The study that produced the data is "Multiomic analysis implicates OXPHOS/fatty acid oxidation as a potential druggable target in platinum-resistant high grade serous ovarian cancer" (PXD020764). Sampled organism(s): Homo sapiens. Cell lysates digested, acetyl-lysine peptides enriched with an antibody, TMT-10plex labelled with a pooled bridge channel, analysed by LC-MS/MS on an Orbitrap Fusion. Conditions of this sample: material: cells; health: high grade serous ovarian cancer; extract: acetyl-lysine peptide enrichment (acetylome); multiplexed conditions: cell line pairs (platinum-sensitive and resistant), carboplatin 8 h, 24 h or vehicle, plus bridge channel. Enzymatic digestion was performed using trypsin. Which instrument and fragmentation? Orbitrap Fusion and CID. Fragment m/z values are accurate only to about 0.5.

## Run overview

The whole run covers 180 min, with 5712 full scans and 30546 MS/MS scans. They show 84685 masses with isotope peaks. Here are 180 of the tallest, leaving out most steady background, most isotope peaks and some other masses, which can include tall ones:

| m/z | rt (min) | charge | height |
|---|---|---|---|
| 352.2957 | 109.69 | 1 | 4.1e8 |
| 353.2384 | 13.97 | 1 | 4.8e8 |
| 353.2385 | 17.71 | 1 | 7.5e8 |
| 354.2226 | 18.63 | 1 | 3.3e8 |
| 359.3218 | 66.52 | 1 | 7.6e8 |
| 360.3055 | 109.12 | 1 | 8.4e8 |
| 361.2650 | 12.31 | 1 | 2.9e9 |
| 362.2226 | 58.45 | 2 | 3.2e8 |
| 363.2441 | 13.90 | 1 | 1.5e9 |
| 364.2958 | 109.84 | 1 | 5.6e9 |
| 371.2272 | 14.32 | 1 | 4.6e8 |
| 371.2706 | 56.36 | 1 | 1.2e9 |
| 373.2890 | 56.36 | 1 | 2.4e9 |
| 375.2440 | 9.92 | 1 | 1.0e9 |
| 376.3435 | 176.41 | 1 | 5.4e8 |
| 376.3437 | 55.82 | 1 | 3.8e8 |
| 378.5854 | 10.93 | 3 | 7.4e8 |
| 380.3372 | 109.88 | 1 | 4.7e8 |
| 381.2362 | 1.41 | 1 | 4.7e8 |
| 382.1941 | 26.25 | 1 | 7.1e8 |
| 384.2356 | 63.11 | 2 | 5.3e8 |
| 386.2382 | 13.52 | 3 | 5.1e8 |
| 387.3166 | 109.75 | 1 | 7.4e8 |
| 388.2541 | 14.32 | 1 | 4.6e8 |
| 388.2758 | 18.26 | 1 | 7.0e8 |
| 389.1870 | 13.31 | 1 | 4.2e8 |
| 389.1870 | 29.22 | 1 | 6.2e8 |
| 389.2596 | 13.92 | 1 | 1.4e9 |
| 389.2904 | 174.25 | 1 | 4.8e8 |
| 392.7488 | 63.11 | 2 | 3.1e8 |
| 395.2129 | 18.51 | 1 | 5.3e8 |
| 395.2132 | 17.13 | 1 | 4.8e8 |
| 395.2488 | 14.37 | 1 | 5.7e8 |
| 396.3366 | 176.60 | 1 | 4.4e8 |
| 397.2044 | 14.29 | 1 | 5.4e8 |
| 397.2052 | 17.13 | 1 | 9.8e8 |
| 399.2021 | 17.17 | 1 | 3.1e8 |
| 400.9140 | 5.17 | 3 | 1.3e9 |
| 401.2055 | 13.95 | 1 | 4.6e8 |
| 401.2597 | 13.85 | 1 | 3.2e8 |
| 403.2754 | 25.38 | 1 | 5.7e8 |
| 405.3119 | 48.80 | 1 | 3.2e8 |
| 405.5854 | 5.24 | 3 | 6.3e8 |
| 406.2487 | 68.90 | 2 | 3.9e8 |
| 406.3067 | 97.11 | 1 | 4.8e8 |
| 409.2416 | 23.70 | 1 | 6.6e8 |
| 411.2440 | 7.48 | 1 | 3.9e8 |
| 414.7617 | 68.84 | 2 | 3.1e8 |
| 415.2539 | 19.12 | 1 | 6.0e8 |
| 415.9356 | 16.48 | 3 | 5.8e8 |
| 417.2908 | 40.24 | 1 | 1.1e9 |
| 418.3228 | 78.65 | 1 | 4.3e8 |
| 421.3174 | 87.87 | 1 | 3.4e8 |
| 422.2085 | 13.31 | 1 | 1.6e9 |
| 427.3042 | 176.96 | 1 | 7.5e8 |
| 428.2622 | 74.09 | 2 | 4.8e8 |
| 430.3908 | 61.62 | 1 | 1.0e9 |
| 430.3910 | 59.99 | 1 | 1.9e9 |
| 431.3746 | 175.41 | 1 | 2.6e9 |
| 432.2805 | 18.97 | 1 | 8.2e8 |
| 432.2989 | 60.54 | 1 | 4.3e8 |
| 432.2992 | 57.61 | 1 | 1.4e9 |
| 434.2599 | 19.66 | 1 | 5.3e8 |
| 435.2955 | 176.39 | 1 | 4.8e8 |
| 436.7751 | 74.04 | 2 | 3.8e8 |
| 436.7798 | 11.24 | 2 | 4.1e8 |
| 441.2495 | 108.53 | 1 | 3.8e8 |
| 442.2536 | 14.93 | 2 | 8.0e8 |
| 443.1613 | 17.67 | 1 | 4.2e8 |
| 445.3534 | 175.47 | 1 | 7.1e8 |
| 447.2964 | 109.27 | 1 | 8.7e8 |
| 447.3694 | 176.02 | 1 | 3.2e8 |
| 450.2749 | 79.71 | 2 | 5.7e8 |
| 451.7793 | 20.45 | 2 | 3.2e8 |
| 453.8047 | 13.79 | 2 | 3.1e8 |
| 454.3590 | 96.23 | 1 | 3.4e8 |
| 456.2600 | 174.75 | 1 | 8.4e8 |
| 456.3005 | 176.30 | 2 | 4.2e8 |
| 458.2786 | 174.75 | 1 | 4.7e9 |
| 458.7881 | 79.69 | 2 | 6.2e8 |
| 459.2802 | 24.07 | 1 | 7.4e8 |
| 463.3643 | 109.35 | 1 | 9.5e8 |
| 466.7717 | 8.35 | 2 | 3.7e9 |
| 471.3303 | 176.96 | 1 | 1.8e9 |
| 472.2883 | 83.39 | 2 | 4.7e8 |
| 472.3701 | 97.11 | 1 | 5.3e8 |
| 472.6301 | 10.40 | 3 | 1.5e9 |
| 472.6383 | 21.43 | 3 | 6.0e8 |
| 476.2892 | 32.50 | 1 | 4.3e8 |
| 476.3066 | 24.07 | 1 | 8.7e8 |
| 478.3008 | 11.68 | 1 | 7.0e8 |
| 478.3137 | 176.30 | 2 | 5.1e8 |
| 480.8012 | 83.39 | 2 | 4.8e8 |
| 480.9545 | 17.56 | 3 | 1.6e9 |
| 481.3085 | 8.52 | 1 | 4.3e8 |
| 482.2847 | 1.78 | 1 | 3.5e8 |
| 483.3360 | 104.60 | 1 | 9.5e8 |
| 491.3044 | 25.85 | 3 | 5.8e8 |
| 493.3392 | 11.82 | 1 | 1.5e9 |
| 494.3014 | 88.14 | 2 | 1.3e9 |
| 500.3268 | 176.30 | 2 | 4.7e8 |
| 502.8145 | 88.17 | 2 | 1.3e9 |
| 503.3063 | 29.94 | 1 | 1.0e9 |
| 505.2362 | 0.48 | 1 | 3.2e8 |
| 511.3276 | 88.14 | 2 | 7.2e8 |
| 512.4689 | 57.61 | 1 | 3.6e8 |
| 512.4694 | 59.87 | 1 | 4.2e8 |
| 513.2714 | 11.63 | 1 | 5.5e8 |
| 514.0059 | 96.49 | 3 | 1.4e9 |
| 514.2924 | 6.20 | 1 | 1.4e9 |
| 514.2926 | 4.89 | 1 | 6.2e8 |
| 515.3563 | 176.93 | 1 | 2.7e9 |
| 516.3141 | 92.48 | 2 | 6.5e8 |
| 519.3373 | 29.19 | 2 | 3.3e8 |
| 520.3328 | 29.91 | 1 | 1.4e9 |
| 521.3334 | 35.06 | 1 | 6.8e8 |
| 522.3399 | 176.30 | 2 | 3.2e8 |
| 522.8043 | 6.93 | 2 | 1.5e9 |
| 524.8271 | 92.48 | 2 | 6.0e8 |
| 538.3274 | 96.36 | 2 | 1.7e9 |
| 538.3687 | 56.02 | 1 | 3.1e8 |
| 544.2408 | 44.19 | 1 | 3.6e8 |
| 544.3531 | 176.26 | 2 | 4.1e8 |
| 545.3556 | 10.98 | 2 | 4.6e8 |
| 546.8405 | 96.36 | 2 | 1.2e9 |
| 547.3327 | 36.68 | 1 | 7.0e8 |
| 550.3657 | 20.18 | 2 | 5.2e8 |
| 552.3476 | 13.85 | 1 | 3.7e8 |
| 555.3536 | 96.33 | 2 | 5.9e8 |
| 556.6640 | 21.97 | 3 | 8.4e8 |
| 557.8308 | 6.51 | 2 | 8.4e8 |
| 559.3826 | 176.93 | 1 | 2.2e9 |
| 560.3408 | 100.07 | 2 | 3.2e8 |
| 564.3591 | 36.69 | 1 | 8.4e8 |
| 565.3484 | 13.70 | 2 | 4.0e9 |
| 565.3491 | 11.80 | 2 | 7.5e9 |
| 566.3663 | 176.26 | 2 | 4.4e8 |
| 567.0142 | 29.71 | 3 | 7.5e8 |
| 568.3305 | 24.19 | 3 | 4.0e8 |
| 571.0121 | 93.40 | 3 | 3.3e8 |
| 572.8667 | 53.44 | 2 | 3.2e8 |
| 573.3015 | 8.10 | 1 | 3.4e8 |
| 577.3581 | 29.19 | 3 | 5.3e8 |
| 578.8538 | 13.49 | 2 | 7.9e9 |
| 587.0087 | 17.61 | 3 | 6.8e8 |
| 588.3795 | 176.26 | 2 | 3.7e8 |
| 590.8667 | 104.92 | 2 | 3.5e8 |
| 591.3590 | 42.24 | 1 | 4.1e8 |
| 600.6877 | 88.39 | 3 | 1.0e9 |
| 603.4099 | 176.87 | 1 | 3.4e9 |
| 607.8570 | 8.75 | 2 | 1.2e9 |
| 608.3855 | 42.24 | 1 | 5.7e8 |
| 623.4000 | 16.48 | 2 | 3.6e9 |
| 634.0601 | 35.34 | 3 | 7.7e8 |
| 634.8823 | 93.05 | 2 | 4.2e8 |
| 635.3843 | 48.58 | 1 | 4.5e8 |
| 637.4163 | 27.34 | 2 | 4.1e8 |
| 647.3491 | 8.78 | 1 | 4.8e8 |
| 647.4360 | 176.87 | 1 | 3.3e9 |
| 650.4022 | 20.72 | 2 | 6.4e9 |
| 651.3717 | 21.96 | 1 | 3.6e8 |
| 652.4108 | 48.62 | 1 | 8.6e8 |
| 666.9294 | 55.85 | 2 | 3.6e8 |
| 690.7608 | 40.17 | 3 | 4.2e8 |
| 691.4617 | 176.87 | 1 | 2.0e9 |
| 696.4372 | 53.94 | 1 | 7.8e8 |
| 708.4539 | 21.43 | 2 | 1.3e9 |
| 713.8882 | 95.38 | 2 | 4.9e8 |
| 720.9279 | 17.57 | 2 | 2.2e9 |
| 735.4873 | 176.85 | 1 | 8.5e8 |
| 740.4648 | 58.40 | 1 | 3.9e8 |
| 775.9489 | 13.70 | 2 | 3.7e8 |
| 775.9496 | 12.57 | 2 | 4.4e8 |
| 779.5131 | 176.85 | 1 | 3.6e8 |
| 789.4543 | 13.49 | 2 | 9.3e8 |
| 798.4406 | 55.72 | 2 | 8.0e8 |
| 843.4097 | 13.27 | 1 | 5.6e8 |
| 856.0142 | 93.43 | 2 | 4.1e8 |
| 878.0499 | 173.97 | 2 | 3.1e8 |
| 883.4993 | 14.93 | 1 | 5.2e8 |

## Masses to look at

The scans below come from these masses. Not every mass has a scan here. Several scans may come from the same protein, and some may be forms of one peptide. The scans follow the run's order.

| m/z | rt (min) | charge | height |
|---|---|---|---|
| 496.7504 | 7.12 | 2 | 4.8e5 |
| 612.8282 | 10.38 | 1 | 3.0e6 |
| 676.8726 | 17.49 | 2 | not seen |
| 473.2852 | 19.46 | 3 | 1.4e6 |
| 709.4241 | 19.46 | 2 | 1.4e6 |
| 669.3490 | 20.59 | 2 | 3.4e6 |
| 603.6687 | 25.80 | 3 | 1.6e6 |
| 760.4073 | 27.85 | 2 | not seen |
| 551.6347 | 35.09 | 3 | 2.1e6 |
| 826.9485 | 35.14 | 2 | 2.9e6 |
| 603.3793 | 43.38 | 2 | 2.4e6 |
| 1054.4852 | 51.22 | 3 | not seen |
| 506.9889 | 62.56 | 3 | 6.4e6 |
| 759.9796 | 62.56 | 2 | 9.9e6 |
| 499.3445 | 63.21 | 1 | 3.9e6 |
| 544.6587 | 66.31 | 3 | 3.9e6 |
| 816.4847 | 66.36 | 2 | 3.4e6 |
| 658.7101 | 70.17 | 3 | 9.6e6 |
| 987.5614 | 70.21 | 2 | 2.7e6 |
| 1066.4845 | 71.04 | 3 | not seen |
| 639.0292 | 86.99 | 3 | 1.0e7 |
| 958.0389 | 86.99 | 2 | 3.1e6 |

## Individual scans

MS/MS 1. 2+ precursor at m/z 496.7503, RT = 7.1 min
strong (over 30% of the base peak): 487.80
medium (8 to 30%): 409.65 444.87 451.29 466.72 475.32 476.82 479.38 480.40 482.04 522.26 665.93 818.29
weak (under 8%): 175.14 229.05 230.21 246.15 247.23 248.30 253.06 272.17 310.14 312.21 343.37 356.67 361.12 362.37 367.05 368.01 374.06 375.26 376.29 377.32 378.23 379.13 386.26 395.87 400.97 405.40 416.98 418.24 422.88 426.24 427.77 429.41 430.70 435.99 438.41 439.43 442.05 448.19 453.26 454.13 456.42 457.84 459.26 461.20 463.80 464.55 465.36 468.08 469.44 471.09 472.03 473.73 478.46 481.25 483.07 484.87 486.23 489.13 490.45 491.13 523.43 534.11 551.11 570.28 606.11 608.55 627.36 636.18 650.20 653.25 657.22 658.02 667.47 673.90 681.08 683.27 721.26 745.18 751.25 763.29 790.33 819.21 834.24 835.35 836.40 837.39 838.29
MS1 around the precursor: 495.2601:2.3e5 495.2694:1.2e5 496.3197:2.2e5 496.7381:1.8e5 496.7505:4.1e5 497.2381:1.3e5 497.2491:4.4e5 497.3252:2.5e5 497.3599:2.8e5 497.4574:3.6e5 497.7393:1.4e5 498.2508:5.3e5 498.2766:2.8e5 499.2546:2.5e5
Proposed sequence: no peptide assigned

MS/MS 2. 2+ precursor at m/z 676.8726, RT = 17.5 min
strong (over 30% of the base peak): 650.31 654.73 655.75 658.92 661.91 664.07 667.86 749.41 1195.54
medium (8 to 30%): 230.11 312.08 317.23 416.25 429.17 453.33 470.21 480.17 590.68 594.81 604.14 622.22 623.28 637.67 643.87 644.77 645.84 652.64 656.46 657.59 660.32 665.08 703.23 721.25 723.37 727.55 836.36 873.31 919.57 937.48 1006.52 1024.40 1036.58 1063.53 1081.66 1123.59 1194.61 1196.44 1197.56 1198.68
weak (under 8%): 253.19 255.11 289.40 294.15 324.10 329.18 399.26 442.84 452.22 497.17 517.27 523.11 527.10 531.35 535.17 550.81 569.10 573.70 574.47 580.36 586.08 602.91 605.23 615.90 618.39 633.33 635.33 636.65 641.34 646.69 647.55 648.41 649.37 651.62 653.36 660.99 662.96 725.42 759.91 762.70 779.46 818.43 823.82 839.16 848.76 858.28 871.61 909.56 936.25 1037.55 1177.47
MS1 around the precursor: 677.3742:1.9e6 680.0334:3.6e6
Proposed sequence: [TMT6plex]-SYK[Acetyl]VSTSGPR
Probability: 99%
From: Keratin, type II cytoskeletal 8 (KRT8, P05787) (or a close relative)
Peak labels: 255.11 -> y2-NH3; 312.08 -> y3-NH3; 317.23 -> b1; 329.18 -> y3; 416.25 -> y4; 452.22 -> a2; 480.17 -> b2; 517.27 -> y5; 604.14 -> y6; 605.23 -> y6 M+1; 622.22 -> a3; 633.33 -> b3-NH3; 650.31 -> b3; 667.86 -> parent-H2O²⁺; 703.23 -> y7; 721.25 -> a4; 749.41 -> b4; 818.43 -> b5-H2O; 836.36 -> b5; 873.31 -> y8; 919.57 -> b6-H2O; 937.48 -> b6; 1006.52 -> b7-H2O; 1024.40 -> b7; 1036.58 -> y9; 1037.55 -> y9 M+1; 1063.53 -> b8-H2O; 1081.66 -> b8

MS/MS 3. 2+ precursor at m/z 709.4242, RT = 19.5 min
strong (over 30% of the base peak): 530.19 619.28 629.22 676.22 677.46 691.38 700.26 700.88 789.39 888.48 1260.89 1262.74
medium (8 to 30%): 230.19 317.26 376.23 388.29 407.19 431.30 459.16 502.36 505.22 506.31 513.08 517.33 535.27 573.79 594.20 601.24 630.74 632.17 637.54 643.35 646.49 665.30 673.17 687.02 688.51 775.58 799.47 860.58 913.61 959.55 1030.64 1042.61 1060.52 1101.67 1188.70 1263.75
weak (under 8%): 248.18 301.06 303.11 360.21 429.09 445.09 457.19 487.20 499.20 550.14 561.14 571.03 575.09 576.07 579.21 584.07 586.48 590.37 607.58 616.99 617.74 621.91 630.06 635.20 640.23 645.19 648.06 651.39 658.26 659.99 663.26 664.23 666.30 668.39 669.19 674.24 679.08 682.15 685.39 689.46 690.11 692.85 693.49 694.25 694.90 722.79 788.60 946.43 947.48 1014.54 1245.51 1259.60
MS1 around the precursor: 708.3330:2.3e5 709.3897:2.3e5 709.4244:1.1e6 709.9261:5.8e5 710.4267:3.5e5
Proposed sequence: [TMT6plex]-SAAAVK[Acetyl]NEK[TMT6plex]
Probability: 99%
From: E3 ubiquitin-protein ligase RNF213 (RNF213, Q63HN8)
Peak labels: 317.26 -> b1; 360.21 -> a2; 376.23 -> y1; 388.29 -> b2; 431.30 -> a3; 459.16 -> b3; 487.20 -> y2-H2O; 505.22 -> y2; 530.19 -> b4; 601.24 -> y3-H2O or a5; 619.28 -> y3; 629.22 -> b5; 630.06 -> b5 M+1; 700.26 -> parent-H2O²⁺; 789.39 -> y4; 799.47 -> b6; 888.48 -> y5; 913.61 -> b7; 959.55 -> y6; 1014.54 -> a8; 1030.64 -> y7; 1042.61 -> b8; 1101.67 -> y8

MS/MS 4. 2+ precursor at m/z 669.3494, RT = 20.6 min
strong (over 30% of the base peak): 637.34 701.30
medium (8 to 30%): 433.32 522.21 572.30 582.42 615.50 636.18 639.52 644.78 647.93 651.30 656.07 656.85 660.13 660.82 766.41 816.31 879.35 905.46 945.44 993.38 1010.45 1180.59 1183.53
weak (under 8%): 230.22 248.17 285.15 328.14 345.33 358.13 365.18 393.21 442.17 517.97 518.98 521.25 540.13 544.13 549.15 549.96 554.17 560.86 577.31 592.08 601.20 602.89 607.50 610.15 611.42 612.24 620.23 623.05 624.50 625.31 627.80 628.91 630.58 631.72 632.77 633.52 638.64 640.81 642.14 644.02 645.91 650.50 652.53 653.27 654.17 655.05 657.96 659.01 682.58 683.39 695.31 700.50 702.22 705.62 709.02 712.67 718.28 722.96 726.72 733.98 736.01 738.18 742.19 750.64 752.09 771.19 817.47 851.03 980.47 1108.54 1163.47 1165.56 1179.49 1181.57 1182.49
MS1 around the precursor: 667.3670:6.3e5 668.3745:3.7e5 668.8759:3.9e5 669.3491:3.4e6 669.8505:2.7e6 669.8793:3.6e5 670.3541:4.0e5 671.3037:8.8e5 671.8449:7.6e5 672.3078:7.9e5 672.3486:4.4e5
Proposed sequence: [TMT6plex]-YEDEINK[Acetyl]R
Probability: 99%
From: Keratin, type II cytoskeletal 8 (KRT8, P05787) (or a close relative)
Peak labels: 328.14 -> y2-NH3; 365.18 -> a1; 393.21 -> b1; 442.17 -> y3-NH3; 522.21 -> b2; 572.30 -> y4; 582.42 -> b7²⁺; 637.34 -> b3; 660.13 -> parent-H2O²⁺; 701.30 -> y5; 702.22 -> y5 M+1; 766.41 -> b4; 816.31 -> y6; 817.47 -> y6 M+1; 879.35 -> b5; 945.44 -> y7; 993.38 -> b6; 1163.47 -> b7

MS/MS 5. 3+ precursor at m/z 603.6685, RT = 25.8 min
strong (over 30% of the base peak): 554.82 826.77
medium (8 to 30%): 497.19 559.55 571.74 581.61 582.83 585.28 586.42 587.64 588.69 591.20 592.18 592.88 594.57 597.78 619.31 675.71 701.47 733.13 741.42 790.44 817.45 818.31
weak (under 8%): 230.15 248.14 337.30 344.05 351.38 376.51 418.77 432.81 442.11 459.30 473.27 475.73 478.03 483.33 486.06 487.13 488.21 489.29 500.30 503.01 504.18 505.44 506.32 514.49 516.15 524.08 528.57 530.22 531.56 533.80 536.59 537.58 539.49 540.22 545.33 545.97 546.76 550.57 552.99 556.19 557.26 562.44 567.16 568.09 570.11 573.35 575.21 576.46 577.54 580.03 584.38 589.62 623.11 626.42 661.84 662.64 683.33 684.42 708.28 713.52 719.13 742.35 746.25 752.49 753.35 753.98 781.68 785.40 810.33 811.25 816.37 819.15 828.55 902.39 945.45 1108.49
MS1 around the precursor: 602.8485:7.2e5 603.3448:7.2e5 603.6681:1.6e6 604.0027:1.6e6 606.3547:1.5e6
Proposed sequence: [TMT6plex]-NK[TMT6plex]YEDEINK[Acetyl]R
Probability: 99%
From: Keratin, type II cytoskeletal 8 (KRT8, P05787) (or a close relative)
Peak labels: 459.30 -> y3; 497.19 -> b4²⁺; 554.82 -> y8²⁺ or b5²⁺; 597.78 -> parent-H2O³⁺; 619.31 -> b6²⁺; 675.71 -> b7²⁺; 701.47 -> b2 or y5; 733.13 -> b8²⁺; 816.37 -> y6; 945.45 -> y7

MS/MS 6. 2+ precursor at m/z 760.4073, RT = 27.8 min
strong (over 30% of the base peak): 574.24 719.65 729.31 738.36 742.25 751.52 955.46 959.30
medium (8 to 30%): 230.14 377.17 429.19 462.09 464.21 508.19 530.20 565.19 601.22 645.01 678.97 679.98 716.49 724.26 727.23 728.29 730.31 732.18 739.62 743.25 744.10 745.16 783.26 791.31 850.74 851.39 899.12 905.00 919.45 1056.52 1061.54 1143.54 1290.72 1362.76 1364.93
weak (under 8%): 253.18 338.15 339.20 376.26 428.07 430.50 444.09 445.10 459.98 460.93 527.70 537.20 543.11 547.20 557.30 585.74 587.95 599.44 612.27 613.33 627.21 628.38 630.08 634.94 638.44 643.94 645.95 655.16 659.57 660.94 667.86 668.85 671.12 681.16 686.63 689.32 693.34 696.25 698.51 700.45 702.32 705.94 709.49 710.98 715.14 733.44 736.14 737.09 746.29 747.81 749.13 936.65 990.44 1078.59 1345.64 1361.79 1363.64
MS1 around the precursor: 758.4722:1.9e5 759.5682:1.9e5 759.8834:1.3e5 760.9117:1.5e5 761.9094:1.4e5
Proposed sequence: [TMT6plex]-FSTPEQAAK[Acetyl]NR
Probability: 99%
From: Heterogeneous nuclear ribonucleoprotein L (HNRNPL, P14866)
Peak labels: 377.17 -> b1; 464.21 -> b2; 530.20 -> y4; 537.20 -> a3; 547.20 -> b3-H2O; 565.19 -> b3; 601.22 -> y5; 729.31 -> y6; 730.31 -> y6 M+1; 751.52 -> parent-H2O²⁺; 791.31 -> b5; 919.45 -> b6; 955.46 -> y8; 990.44 -> b7; 1056.52 -> y9; 1061.54 -> b8; 1143.54 -> y10; 1345.64 -> b10

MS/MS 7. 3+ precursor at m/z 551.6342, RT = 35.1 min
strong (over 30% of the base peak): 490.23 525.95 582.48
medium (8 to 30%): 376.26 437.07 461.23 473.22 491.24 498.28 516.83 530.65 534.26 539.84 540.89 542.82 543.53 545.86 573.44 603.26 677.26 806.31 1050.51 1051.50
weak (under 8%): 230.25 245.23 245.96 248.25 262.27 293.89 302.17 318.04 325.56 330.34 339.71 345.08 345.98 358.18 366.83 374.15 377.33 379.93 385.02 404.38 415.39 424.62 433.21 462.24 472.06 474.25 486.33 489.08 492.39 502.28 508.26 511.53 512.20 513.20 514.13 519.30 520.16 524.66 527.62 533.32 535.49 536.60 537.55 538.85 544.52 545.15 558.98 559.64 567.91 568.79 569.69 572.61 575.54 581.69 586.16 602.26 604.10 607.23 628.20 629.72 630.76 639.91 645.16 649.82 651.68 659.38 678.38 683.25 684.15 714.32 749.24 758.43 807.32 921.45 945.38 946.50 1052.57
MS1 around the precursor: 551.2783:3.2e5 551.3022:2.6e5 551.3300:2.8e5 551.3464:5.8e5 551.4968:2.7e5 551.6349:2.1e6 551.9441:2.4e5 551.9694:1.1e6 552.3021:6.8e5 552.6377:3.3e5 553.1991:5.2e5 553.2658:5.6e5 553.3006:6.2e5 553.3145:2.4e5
Proposed sequence: [TMT6plex]-NK[Acetyl]YEDEINK[TMT6plex]
Probability: 98%
From: Keratin, type II cytoskeletal 8 (KRT8, P05787) (or a close relative)
Peak labels: 376.26 -> y1; 377.33 -> y1 M+1; 461.23 -> b5²⁺; 473.22 -> y2-NH3; 474.25 -> y2-NH3 M+1; 490.23 -> y2; 491.24 -> y2 M+1; 514.13 -> b2; 516.83 -> b6-H2O²⁺; 525.95 -> b6²⁺; 545.86 -> parent-H2O³⁺; 573.44 -> b7-H2O²⁺; 582.48 -> b7²⁺; 603.26 -> y3; 604.10 -> y3 M+1; 677.26 -> b3; 678.38 -> b3 M+1; 806.31 -> b4; 807.32 -> b4 M+1; 921.45 -> b5; 1050.51 -> b6; 1051.50 -> b6 M+1

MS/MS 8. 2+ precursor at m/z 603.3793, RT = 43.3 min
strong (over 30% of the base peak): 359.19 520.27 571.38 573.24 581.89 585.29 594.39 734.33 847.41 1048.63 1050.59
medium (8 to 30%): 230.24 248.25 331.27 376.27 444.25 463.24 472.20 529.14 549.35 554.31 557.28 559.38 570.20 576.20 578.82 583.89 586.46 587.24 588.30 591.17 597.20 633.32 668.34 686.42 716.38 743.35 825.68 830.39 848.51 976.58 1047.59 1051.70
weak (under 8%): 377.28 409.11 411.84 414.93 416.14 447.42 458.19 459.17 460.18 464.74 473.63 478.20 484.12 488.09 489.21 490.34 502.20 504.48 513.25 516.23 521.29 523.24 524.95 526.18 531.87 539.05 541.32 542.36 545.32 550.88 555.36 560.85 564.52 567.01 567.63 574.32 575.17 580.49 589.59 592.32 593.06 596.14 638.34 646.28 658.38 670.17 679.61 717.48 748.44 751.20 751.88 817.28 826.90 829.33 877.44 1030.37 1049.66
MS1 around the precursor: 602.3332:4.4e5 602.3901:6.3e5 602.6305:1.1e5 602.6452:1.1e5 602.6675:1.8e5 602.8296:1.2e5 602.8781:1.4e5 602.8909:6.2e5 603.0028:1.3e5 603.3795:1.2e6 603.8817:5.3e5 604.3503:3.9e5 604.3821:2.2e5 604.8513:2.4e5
Proposed sequence: [TMT6plex]-ELTIGSK[TMT6plex]
Probability: 80%
Alternative assignments: [TMT6plex]-ELTLGSK[TMT6plex] - 15%
From: Protein S100-A6 (S100A6, P06703) (or a close relative)
Peak labels, taking the likeliest candidate: 331.27 -> a1; 359.19 -> b1; 376.27 -> y1; 377.28 -> y1 M+1; 444.25 -> a2; 463.24 -> y2; 472.20 -> b2; 502.20 -> y3-H2O; 520.27 -> y3; 521.29 -> y3 M+1; 545.32 -> a3; 573.24 -> b3; 574.32 -> b3 M+1; 594.39 -> parent-H2O²⁺; 633.32 -> y4; 668.34 -> b4-H2O; 686.42 -> b4; 716.38 -> y5-H2O; 734.33 -> y5; 743.35 -> b5; 830.39 -> b6; 847.41 -> y6; 848.51 -> y6 M+1

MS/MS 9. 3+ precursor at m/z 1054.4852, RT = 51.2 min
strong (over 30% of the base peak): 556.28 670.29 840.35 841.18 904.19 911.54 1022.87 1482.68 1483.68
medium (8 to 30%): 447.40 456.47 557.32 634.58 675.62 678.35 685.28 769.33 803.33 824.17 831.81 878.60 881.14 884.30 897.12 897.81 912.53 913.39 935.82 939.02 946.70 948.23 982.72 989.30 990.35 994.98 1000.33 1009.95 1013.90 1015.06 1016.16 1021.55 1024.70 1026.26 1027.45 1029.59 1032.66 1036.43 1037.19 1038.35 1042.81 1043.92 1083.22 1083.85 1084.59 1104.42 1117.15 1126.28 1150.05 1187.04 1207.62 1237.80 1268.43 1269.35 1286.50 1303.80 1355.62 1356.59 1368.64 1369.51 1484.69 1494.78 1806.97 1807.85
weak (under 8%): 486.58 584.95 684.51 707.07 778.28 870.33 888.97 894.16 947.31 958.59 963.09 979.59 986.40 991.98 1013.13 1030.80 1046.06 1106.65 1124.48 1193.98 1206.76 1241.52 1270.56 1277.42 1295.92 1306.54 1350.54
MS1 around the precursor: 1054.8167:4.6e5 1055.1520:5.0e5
Proposed sequence: [TMT6plex]-NDQDTWDYTNPNLSGQGDPGSNPNK[Acetyl]R
Probability: 99%
From: Heterogeneous nuclear ribonucleoprotein L (HNRNPL, P14866)
Peak labels: 456.47 -> y8²⁺; 556.28 -> y4; 557.32 -> y4 M+1; 670.29 -> y5; 678.35 -> y13²⁺; 803.33 -> b5; 840.35 -> y16²⁺; 897.81 -> y17²⁺; 904.19 -> b13²⁺; 911.54 -> y8; 912.53 -> y8 M+1; 947.31 -> b14²⁺; 948.23 -> y18²⁺; 989.30 -> b6; 990.35 -> b6 M+1; 1029.59 -> y19²⁺; 1104.42 -> b7; 1117.15 -> b18-H2O²⁺; 1126.28 -> b18²⁺; 1193.98 -> b20-H2O²⁺; 1268.43 -> y12; 1269.35 -> y12 M+1; 1303.80 -> b22²⁺; 1350.54 -> b9-H2O; 1355.62 -> y13; 1356.59 -> y13 M+1; 1368.64 -> b9; 1369.51 -> b9 M+1; 1482.68 -> b10; 1483.68 -> b10 M+1; 1806.97 -> b13; 1807.85 -> b13 M+1

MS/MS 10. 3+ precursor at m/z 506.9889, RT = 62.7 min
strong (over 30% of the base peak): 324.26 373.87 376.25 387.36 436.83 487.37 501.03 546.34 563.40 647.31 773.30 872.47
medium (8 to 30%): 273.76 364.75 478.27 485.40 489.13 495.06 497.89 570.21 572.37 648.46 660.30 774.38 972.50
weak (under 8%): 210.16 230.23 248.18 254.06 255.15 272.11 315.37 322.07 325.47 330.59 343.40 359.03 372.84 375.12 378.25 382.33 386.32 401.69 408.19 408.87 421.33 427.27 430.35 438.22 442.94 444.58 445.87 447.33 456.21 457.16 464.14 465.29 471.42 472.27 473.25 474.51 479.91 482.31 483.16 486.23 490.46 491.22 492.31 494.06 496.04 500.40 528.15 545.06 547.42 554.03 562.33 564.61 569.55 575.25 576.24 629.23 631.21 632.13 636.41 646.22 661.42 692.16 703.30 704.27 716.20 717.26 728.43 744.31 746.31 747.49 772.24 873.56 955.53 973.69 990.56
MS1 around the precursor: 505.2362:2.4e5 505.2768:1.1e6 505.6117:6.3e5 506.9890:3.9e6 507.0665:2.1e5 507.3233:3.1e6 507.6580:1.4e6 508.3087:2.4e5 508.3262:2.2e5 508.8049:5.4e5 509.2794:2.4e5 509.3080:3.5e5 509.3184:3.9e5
Proposed sequence: [TMT6plex]-TVTELVTK[Acetyl]K[TMT6plex]
Probability: 99%
From: pre-rRNA 2'-O-ribose RNA methyltransferase FTSJ3 (FTSJ3, Q8IY81)
Peak labels: 273.76 -> y2²⁺; 324.26 -> y3²⁺; 364.75 -> y4-H2O²⁺; 373.87 -> y4²⁺; 376.25 -> y1; 387.36 -> b5²⁺; 436.83 -> b6²⁺; 478.27 -> b7-H2O²⁺; 487.37 -> b7²⁺; 495.06 -> y6²⁺; 501.03 -> parent-H2O³⁺; 546.34 -> y2; 547.42 -> y2 M+1; 563.40 -> b8-H2O²⁺; 572.37 -> b8²⁺; 647.31 -> y3; 648.46 -> y3 M+1; 660.30 -> b4; 661.42 -> b4 M+1; 773.30 -> b5; 774.38 -> b5 M+1; 872.47 -> b6; 873.56 -> b6 M+1

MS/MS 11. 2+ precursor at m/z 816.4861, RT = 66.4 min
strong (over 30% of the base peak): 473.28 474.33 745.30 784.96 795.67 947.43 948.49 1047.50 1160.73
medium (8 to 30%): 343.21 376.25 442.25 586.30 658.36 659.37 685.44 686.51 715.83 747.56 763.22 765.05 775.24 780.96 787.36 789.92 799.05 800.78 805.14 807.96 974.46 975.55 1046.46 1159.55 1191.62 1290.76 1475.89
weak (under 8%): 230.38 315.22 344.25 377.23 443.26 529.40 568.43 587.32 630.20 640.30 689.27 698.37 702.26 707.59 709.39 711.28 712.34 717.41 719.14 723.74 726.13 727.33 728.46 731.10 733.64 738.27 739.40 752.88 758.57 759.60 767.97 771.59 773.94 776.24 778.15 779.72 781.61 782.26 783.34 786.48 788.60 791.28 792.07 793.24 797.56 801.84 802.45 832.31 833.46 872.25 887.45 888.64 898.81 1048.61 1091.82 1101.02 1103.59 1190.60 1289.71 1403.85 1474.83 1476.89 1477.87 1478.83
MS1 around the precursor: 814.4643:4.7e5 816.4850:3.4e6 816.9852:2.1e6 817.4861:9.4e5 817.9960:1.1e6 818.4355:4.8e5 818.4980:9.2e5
Proposed sequence: [TMT6plex]-LVSESSDVLPK[TMT6plex]
Probability: 99%
From: Keratin, type II cytoskeletal 8 (KRT8, P05787) (or a close relative)
Peak labels: 315.22 -> a1; 343.21 -> b1; 376.25 -> y1; 377.23 -> y1 M+1; 442.25 -> b2; 473.28 -> y2; 474.33 -> y2 M+1; 529.40 -> b3; 568.43 -> y3-H2O; 586.30 -> y3; 640.30 -> b4-H2O; 658.36 -> b4; 685.44 -> y4; 717.41 -> a5; 727.33 -> b5-H2O; 745.30 -> b5; 783.34 -> y5-NH3; 832.31 -> b6; 887.45 -> y6; 947.43 -> b7; 974.46 -> y7; 1046.46 -> b8; 1103.59 -> y8; 1159.55 -> b9; 1190.60 -> y9; 1289.71 -> y10

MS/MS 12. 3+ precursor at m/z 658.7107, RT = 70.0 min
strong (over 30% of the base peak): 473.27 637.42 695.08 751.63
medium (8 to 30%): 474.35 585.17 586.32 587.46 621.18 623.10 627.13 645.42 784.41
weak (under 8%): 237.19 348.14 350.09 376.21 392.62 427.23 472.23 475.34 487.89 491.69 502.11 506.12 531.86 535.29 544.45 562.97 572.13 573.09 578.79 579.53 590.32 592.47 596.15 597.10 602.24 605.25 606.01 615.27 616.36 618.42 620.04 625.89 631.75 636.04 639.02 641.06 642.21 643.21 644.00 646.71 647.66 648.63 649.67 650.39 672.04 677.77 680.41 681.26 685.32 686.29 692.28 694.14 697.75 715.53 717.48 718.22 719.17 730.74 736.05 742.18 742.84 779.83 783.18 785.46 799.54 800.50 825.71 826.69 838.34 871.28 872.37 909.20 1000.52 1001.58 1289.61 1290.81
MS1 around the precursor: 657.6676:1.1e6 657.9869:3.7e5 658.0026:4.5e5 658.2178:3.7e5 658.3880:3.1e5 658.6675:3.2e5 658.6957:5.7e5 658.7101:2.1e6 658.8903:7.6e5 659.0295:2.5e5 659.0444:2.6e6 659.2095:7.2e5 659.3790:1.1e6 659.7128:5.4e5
Against scan 11, the neutral mass is about 342.15 Da heavier. The peaks in common include that scan's y1, y2 and y3. Moved by the same mass: scan 11's b2 to 784.41 (b5 here), b4 to 1000.52 (b7 here).
Proposed sequence: [TMT6plex]-DGK[Acetyl]LVSESSDVLPK[TMT6plex]
Probability: 99%
From: Keratin, type II cytoskeletal 8 (KRT8, P05787) (or a close relative)
Peak labels: 376.21 -> y1; 473.27 -> y2; 474.35 -> y2 M+1; 572.13 -> b3; 578.79 -> b9-H2O²⁺; 586.32 -> y3; 587.46 -> y3 M+1; 645.42 -> y10²⁺ or b10²⁺; 695.08 -> b11²⁺; 751.63 -> b12²⁺; 784.41 -> b5; 785.46 -> b5 M+1; 800.50 -> y5; 1000.52 -> b7; 1001.58 -> b7 M+1

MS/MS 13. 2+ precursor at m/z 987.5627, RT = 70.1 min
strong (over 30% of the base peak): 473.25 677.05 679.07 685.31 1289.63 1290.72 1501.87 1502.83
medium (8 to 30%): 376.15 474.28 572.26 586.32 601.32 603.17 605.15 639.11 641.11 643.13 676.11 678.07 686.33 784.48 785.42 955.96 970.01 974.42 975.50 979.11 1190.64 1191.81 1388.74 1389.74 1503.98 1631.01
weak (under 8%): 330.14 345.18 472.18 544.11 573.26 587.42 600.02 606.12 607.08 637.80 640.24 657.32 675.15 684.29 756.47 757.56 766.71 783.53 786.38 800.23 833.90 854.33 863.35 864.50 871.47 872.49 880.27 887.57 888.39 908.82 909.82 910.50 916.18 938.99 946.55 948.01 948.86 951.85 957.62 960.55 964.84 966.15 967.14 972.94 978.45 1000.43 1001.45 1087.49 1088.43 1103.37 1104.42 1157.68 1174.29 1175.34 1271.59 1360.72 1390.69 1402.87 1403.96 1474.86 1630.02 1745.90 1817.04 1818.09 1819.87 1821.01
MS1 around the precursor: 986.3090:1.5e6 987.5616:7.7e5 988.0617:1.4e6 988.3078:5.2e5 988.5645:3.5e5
The same neutral mass as scan 12, in a different charge state and at about the same time. The peaks in common include that scan's b3, b5, b7, y1, y2 and y3.
Proposed sequence: [TMT6plex]-DGK[Acetyl]LVSESSDVLPK[TMT6plex]
Probability: 99%
From: Keratin, type II cytoskeletal 8 (KRT8, P05787) (or a close relative)
Peak labels: 345.18 -> b1; 376.15 -> y1; 473.25 -> y2; 474.28 -> y2 M+1; 572.26 -> b3; 573.26 -> b3 M+1; 586.32 -> y3; 657.32 -> a4; 685.31 -> b4; 686.33 -> b4 M+1; 756.47 -> a5; 784.48 -> b5; 785.42 -> b5 M+1; 854.33 -> b6-NH3; 871.47 -> b6; 872.49 -> b6 M+1; 887.57 -> y6; 974.42 -> y7; 978.45 -> parent-H2O²⁺; 1000.43 -> b7; 1087.49 -> b8; 1190.64 -> y9; 1289.63 -> y10; 1388.74 -> b11; 1402.87 -> y11; 1501.87 -> b12

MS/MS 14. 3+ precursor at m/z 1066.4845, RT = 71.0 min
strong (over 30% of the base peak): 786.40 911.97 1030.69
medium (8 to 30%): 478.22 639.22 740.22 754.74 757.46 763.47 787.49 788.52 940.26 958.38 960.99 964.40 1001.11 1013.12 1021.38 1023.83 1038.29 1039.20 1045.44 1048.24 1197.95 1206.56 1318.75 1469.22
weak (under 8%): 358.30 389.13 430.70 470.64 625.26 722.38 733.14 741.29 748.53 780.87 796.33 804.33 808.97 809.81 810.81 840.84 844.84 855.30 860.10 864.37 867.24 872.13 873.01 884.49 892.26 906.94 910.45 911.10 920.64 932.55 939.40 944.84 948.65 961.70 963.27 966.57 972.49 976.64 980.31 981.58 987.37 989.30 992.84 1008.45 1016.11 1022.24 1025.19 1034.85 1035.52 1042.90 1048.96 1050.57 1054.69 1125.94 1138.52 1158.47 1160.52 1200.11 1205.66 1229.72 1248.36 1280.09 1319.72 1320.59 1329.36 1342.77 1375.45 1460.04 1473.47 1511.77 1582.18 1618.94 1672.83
Proposed sequence: [TMT6plex]-QPAIM[Oxidation]PGQSYGLEDGSC[Carbamidomethyl]SYK[Acetyl]DFSESR selected as M+1
Probability: 75%
Alternative assignments: [TMT6plex]-QPAIM[Oxidation]PGQ[Deamidated]SYGLEDGSC[Carbamidomethyl]SYK[Acetyl]DFSESR - 25%
From: Heterogeneous nuclear ribonucleoprotein L (HNRNPL, P14866)
Peak labels, taking the likeliest candidate: 358.30 -> b1; 478.22 -> y4; 625.26 -> y5; 639.22 -> b4; 740.22 -> y6; 741.29 -> y6 M+1; 786.40 -> b5; 787.49 -> b5 M+1; 910.45 -> y7; 940.26 -> b7 or y16²⁺; 1021.38 -> y17²⁺; 1050.57 -> b8-H2O; 1138.52 -> b9-NH3; 1160.52 -> y9; 1318.75 -> b10; 1319.72 -> b10 M+1; 1320.59 -> y10; 1511.77 -> b25²⁺

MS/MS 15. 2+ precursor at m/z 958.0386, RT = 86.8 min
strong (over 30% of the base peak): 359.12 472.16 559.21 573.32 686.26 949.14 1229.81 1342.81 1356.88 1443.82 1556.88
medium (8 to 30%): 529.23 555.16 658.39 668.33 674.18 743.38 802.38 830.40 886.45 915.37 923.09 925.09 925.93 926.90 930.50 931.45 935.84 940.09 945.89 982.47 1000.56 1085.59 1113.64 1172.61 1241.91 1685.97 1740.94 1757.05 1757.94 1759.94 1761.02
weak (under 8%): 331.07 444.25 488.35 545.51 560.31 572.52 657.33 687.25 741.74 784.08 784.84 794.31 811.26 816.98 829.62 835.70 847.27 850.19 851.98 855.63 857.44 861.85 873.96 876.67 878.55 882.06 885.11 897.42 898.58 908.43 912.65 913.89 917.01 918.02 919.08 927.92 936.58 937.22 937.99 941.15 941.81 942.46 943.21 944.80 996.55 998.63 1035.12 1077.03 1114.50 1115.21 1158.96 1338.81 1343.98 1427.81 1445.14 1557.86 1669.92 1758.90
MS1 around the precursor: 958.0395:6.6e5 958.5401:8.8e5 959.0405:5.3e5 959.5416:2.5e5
Proposed sequence: [TMT6plex]-ELTIGSK[Acetyl]LQDAEIAR
Probability: 99%
From: Protein S100-A6 (S100A6, P06703)
Peak labels: 331.07 -> a1; 359.12 -> y3 or b1; 444.25 -> a2; 472.16 -> b2; 488.35 -> y4; 545.51 -> a3; 555.16 -> b3-H2O; 559.21 -> y5; 560.31 -> y5 M+1; 573.32 -> b3; 657.33 -> y6-NH3; 658.39 -> a4; 668.33 -> b4-H2O; 674.18 -> y6; 686.26 -> b4; 687.25 -> b4 M+1; 743.38 -> b5; 802.38 -> y7; 830.40 -> b6; 897.42 -> y8-H2O; 898.58 -> y8-NH3; 915.37 -> y8; 949.14 -> parent-H2O²⁺; 982.47 -> b7-H2O; 1000.56 -> b7; 1085.59 -> y9; 1113.64 -> b8; 1114.50 -> b8 M+1; 1172.61 -> y10; 1229.81 -> y11; 1241.91 -> b9; 1338.81 -> b10-H2O; 1342.81 -> y12; 1343.98 -> y12 M+1; 1356.88 -> b10; 1427.81 -> b11; 1443.82 -> y13; 1556.88 -> y14; 1557.86 -> y14 M+1; 1669.92 -> b13; 1740.94 -> b14

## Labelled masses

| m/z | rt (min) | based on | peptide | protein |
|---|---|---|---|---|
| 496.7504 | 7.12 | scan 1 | not assigned | - |
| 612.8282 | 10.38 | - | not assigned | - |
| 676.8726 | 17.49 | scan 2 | [TMT6plex]-SYK[Acetyl]VSTSGPR | KRT8 (or a close relative) |
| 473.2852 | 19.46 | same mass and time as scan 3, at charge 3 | [TMT6plex]-SAAAVK[Acetyl]NEK[TMT6plex] | RNF213 |
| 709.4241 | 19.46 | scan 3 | [TMT6plex]-SAAAVK[Acetyl]NEK[TMT6plex] | RNF213 |
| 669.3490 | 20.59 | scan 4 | [TMT6plex]-YEDEINK[Acetyl]R | KRT8 (or a close relative) |
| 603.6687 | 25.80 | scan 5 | [TMT6plex]-NK[TMT6plex]YEDEINK[Acetyl]R | KRT8 (or a close relative) |
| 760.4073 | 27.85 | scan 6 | [TMT6plex]-FSTPEQAAK[Acetyl]NR | HNRNPL |
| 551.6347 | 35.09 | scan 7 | [TMT6plex]-NK[Acetyl]YEDEINK[TMT6plex] | KRT8 (or a close relative) |
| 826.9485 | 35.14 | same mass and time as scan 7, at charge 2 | [TMT6plex]-NK[Acetyl]YEDEINK[TMT6plex] | KRT8 (or a close relative) |
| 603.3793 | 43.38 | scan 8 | [TMT6plex]-ELTIGSK[TMT6plex] (I or L uncertain) | S100A6 (or a close relative) |
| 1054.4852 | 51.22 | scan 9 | [TMT6plex]-NDQDTWDYTNPNLSGQGDPGSNPNK[Acetyl]R | HNRNPL |
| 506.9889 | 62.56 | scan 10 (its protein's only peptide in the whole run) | [TMT6plex]-TVTELVTK[Acetyl]K[TMT6plex] | FTSJ3 (rests on one peptide) |
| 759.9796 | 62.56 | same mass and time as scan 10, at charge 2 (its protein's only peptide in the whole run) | [TMT6plex]-TVTELVTK[Acetyl]K[TMT6plex] | FTSJ3 (rests on one peptide) |
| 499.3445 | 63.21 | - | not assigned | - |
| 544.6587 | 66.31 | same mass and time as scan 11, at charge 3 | [TMT6plex]-LVSESSDVLPK[TMT6plex] | KRT8 (or a close relative) |
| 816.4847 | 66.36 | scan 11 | [TMT6plex]-LVSESSDVLPK[TMT6plex] | KRT8 (or a close relative) |
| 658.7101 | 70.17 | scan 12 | [TMT6plex]-DGK[Acetyl]LVSESSDVLPK[TMT6plex] | KRT8 (or a close relative) |
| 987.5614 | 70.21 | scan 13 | [TMT6plex]-DGK[Acetyl]LVSESSDVLPK[TMT6plex] | KRT8 (or a close relative) |
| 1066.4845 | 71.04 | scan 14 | [TMT6plex]-QPAIM[Oxidation]PGQSYGLEDGSC[Carbamidomethyl]SYK[Acetyl]DFSESR selected as M+1 (uncertain) | HNRNPL |
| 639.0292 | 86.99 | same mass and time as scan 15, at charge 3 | [TMT6plex]-ELTIGSK[Acetyl]LQDAEIAR | S100A6 |
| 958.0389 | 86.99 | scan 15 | [TMT6plex]-ELTIGSK[Acetyl]LQDAEIAR | S100A6 |

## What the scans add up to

- Scans 2, 4, 5, 7, 11, 12 and 13: 6 peptides of Keratin, type II cytoskeletal 8 (KRT8, P05787). These scans cover residues 9-18, 177-186 and 470-483 of its 483 residues. 3 of the peptides could also come from a close relative.
- Scans 6, 9 and 14: 3 peptides of Heterogeneous nuclear ribonucleoprotein L (HNRNPL, P14866). These scans cover residues 278-303, 456-481 and 485-495 of its 589 residues.
- Scans 8 and 15: 2 peptides of Protein S100-A6 (S100A6, P06703). These scans cover residues 41-55 of its 90 residues. 1 of the peptides could also come from a close relative.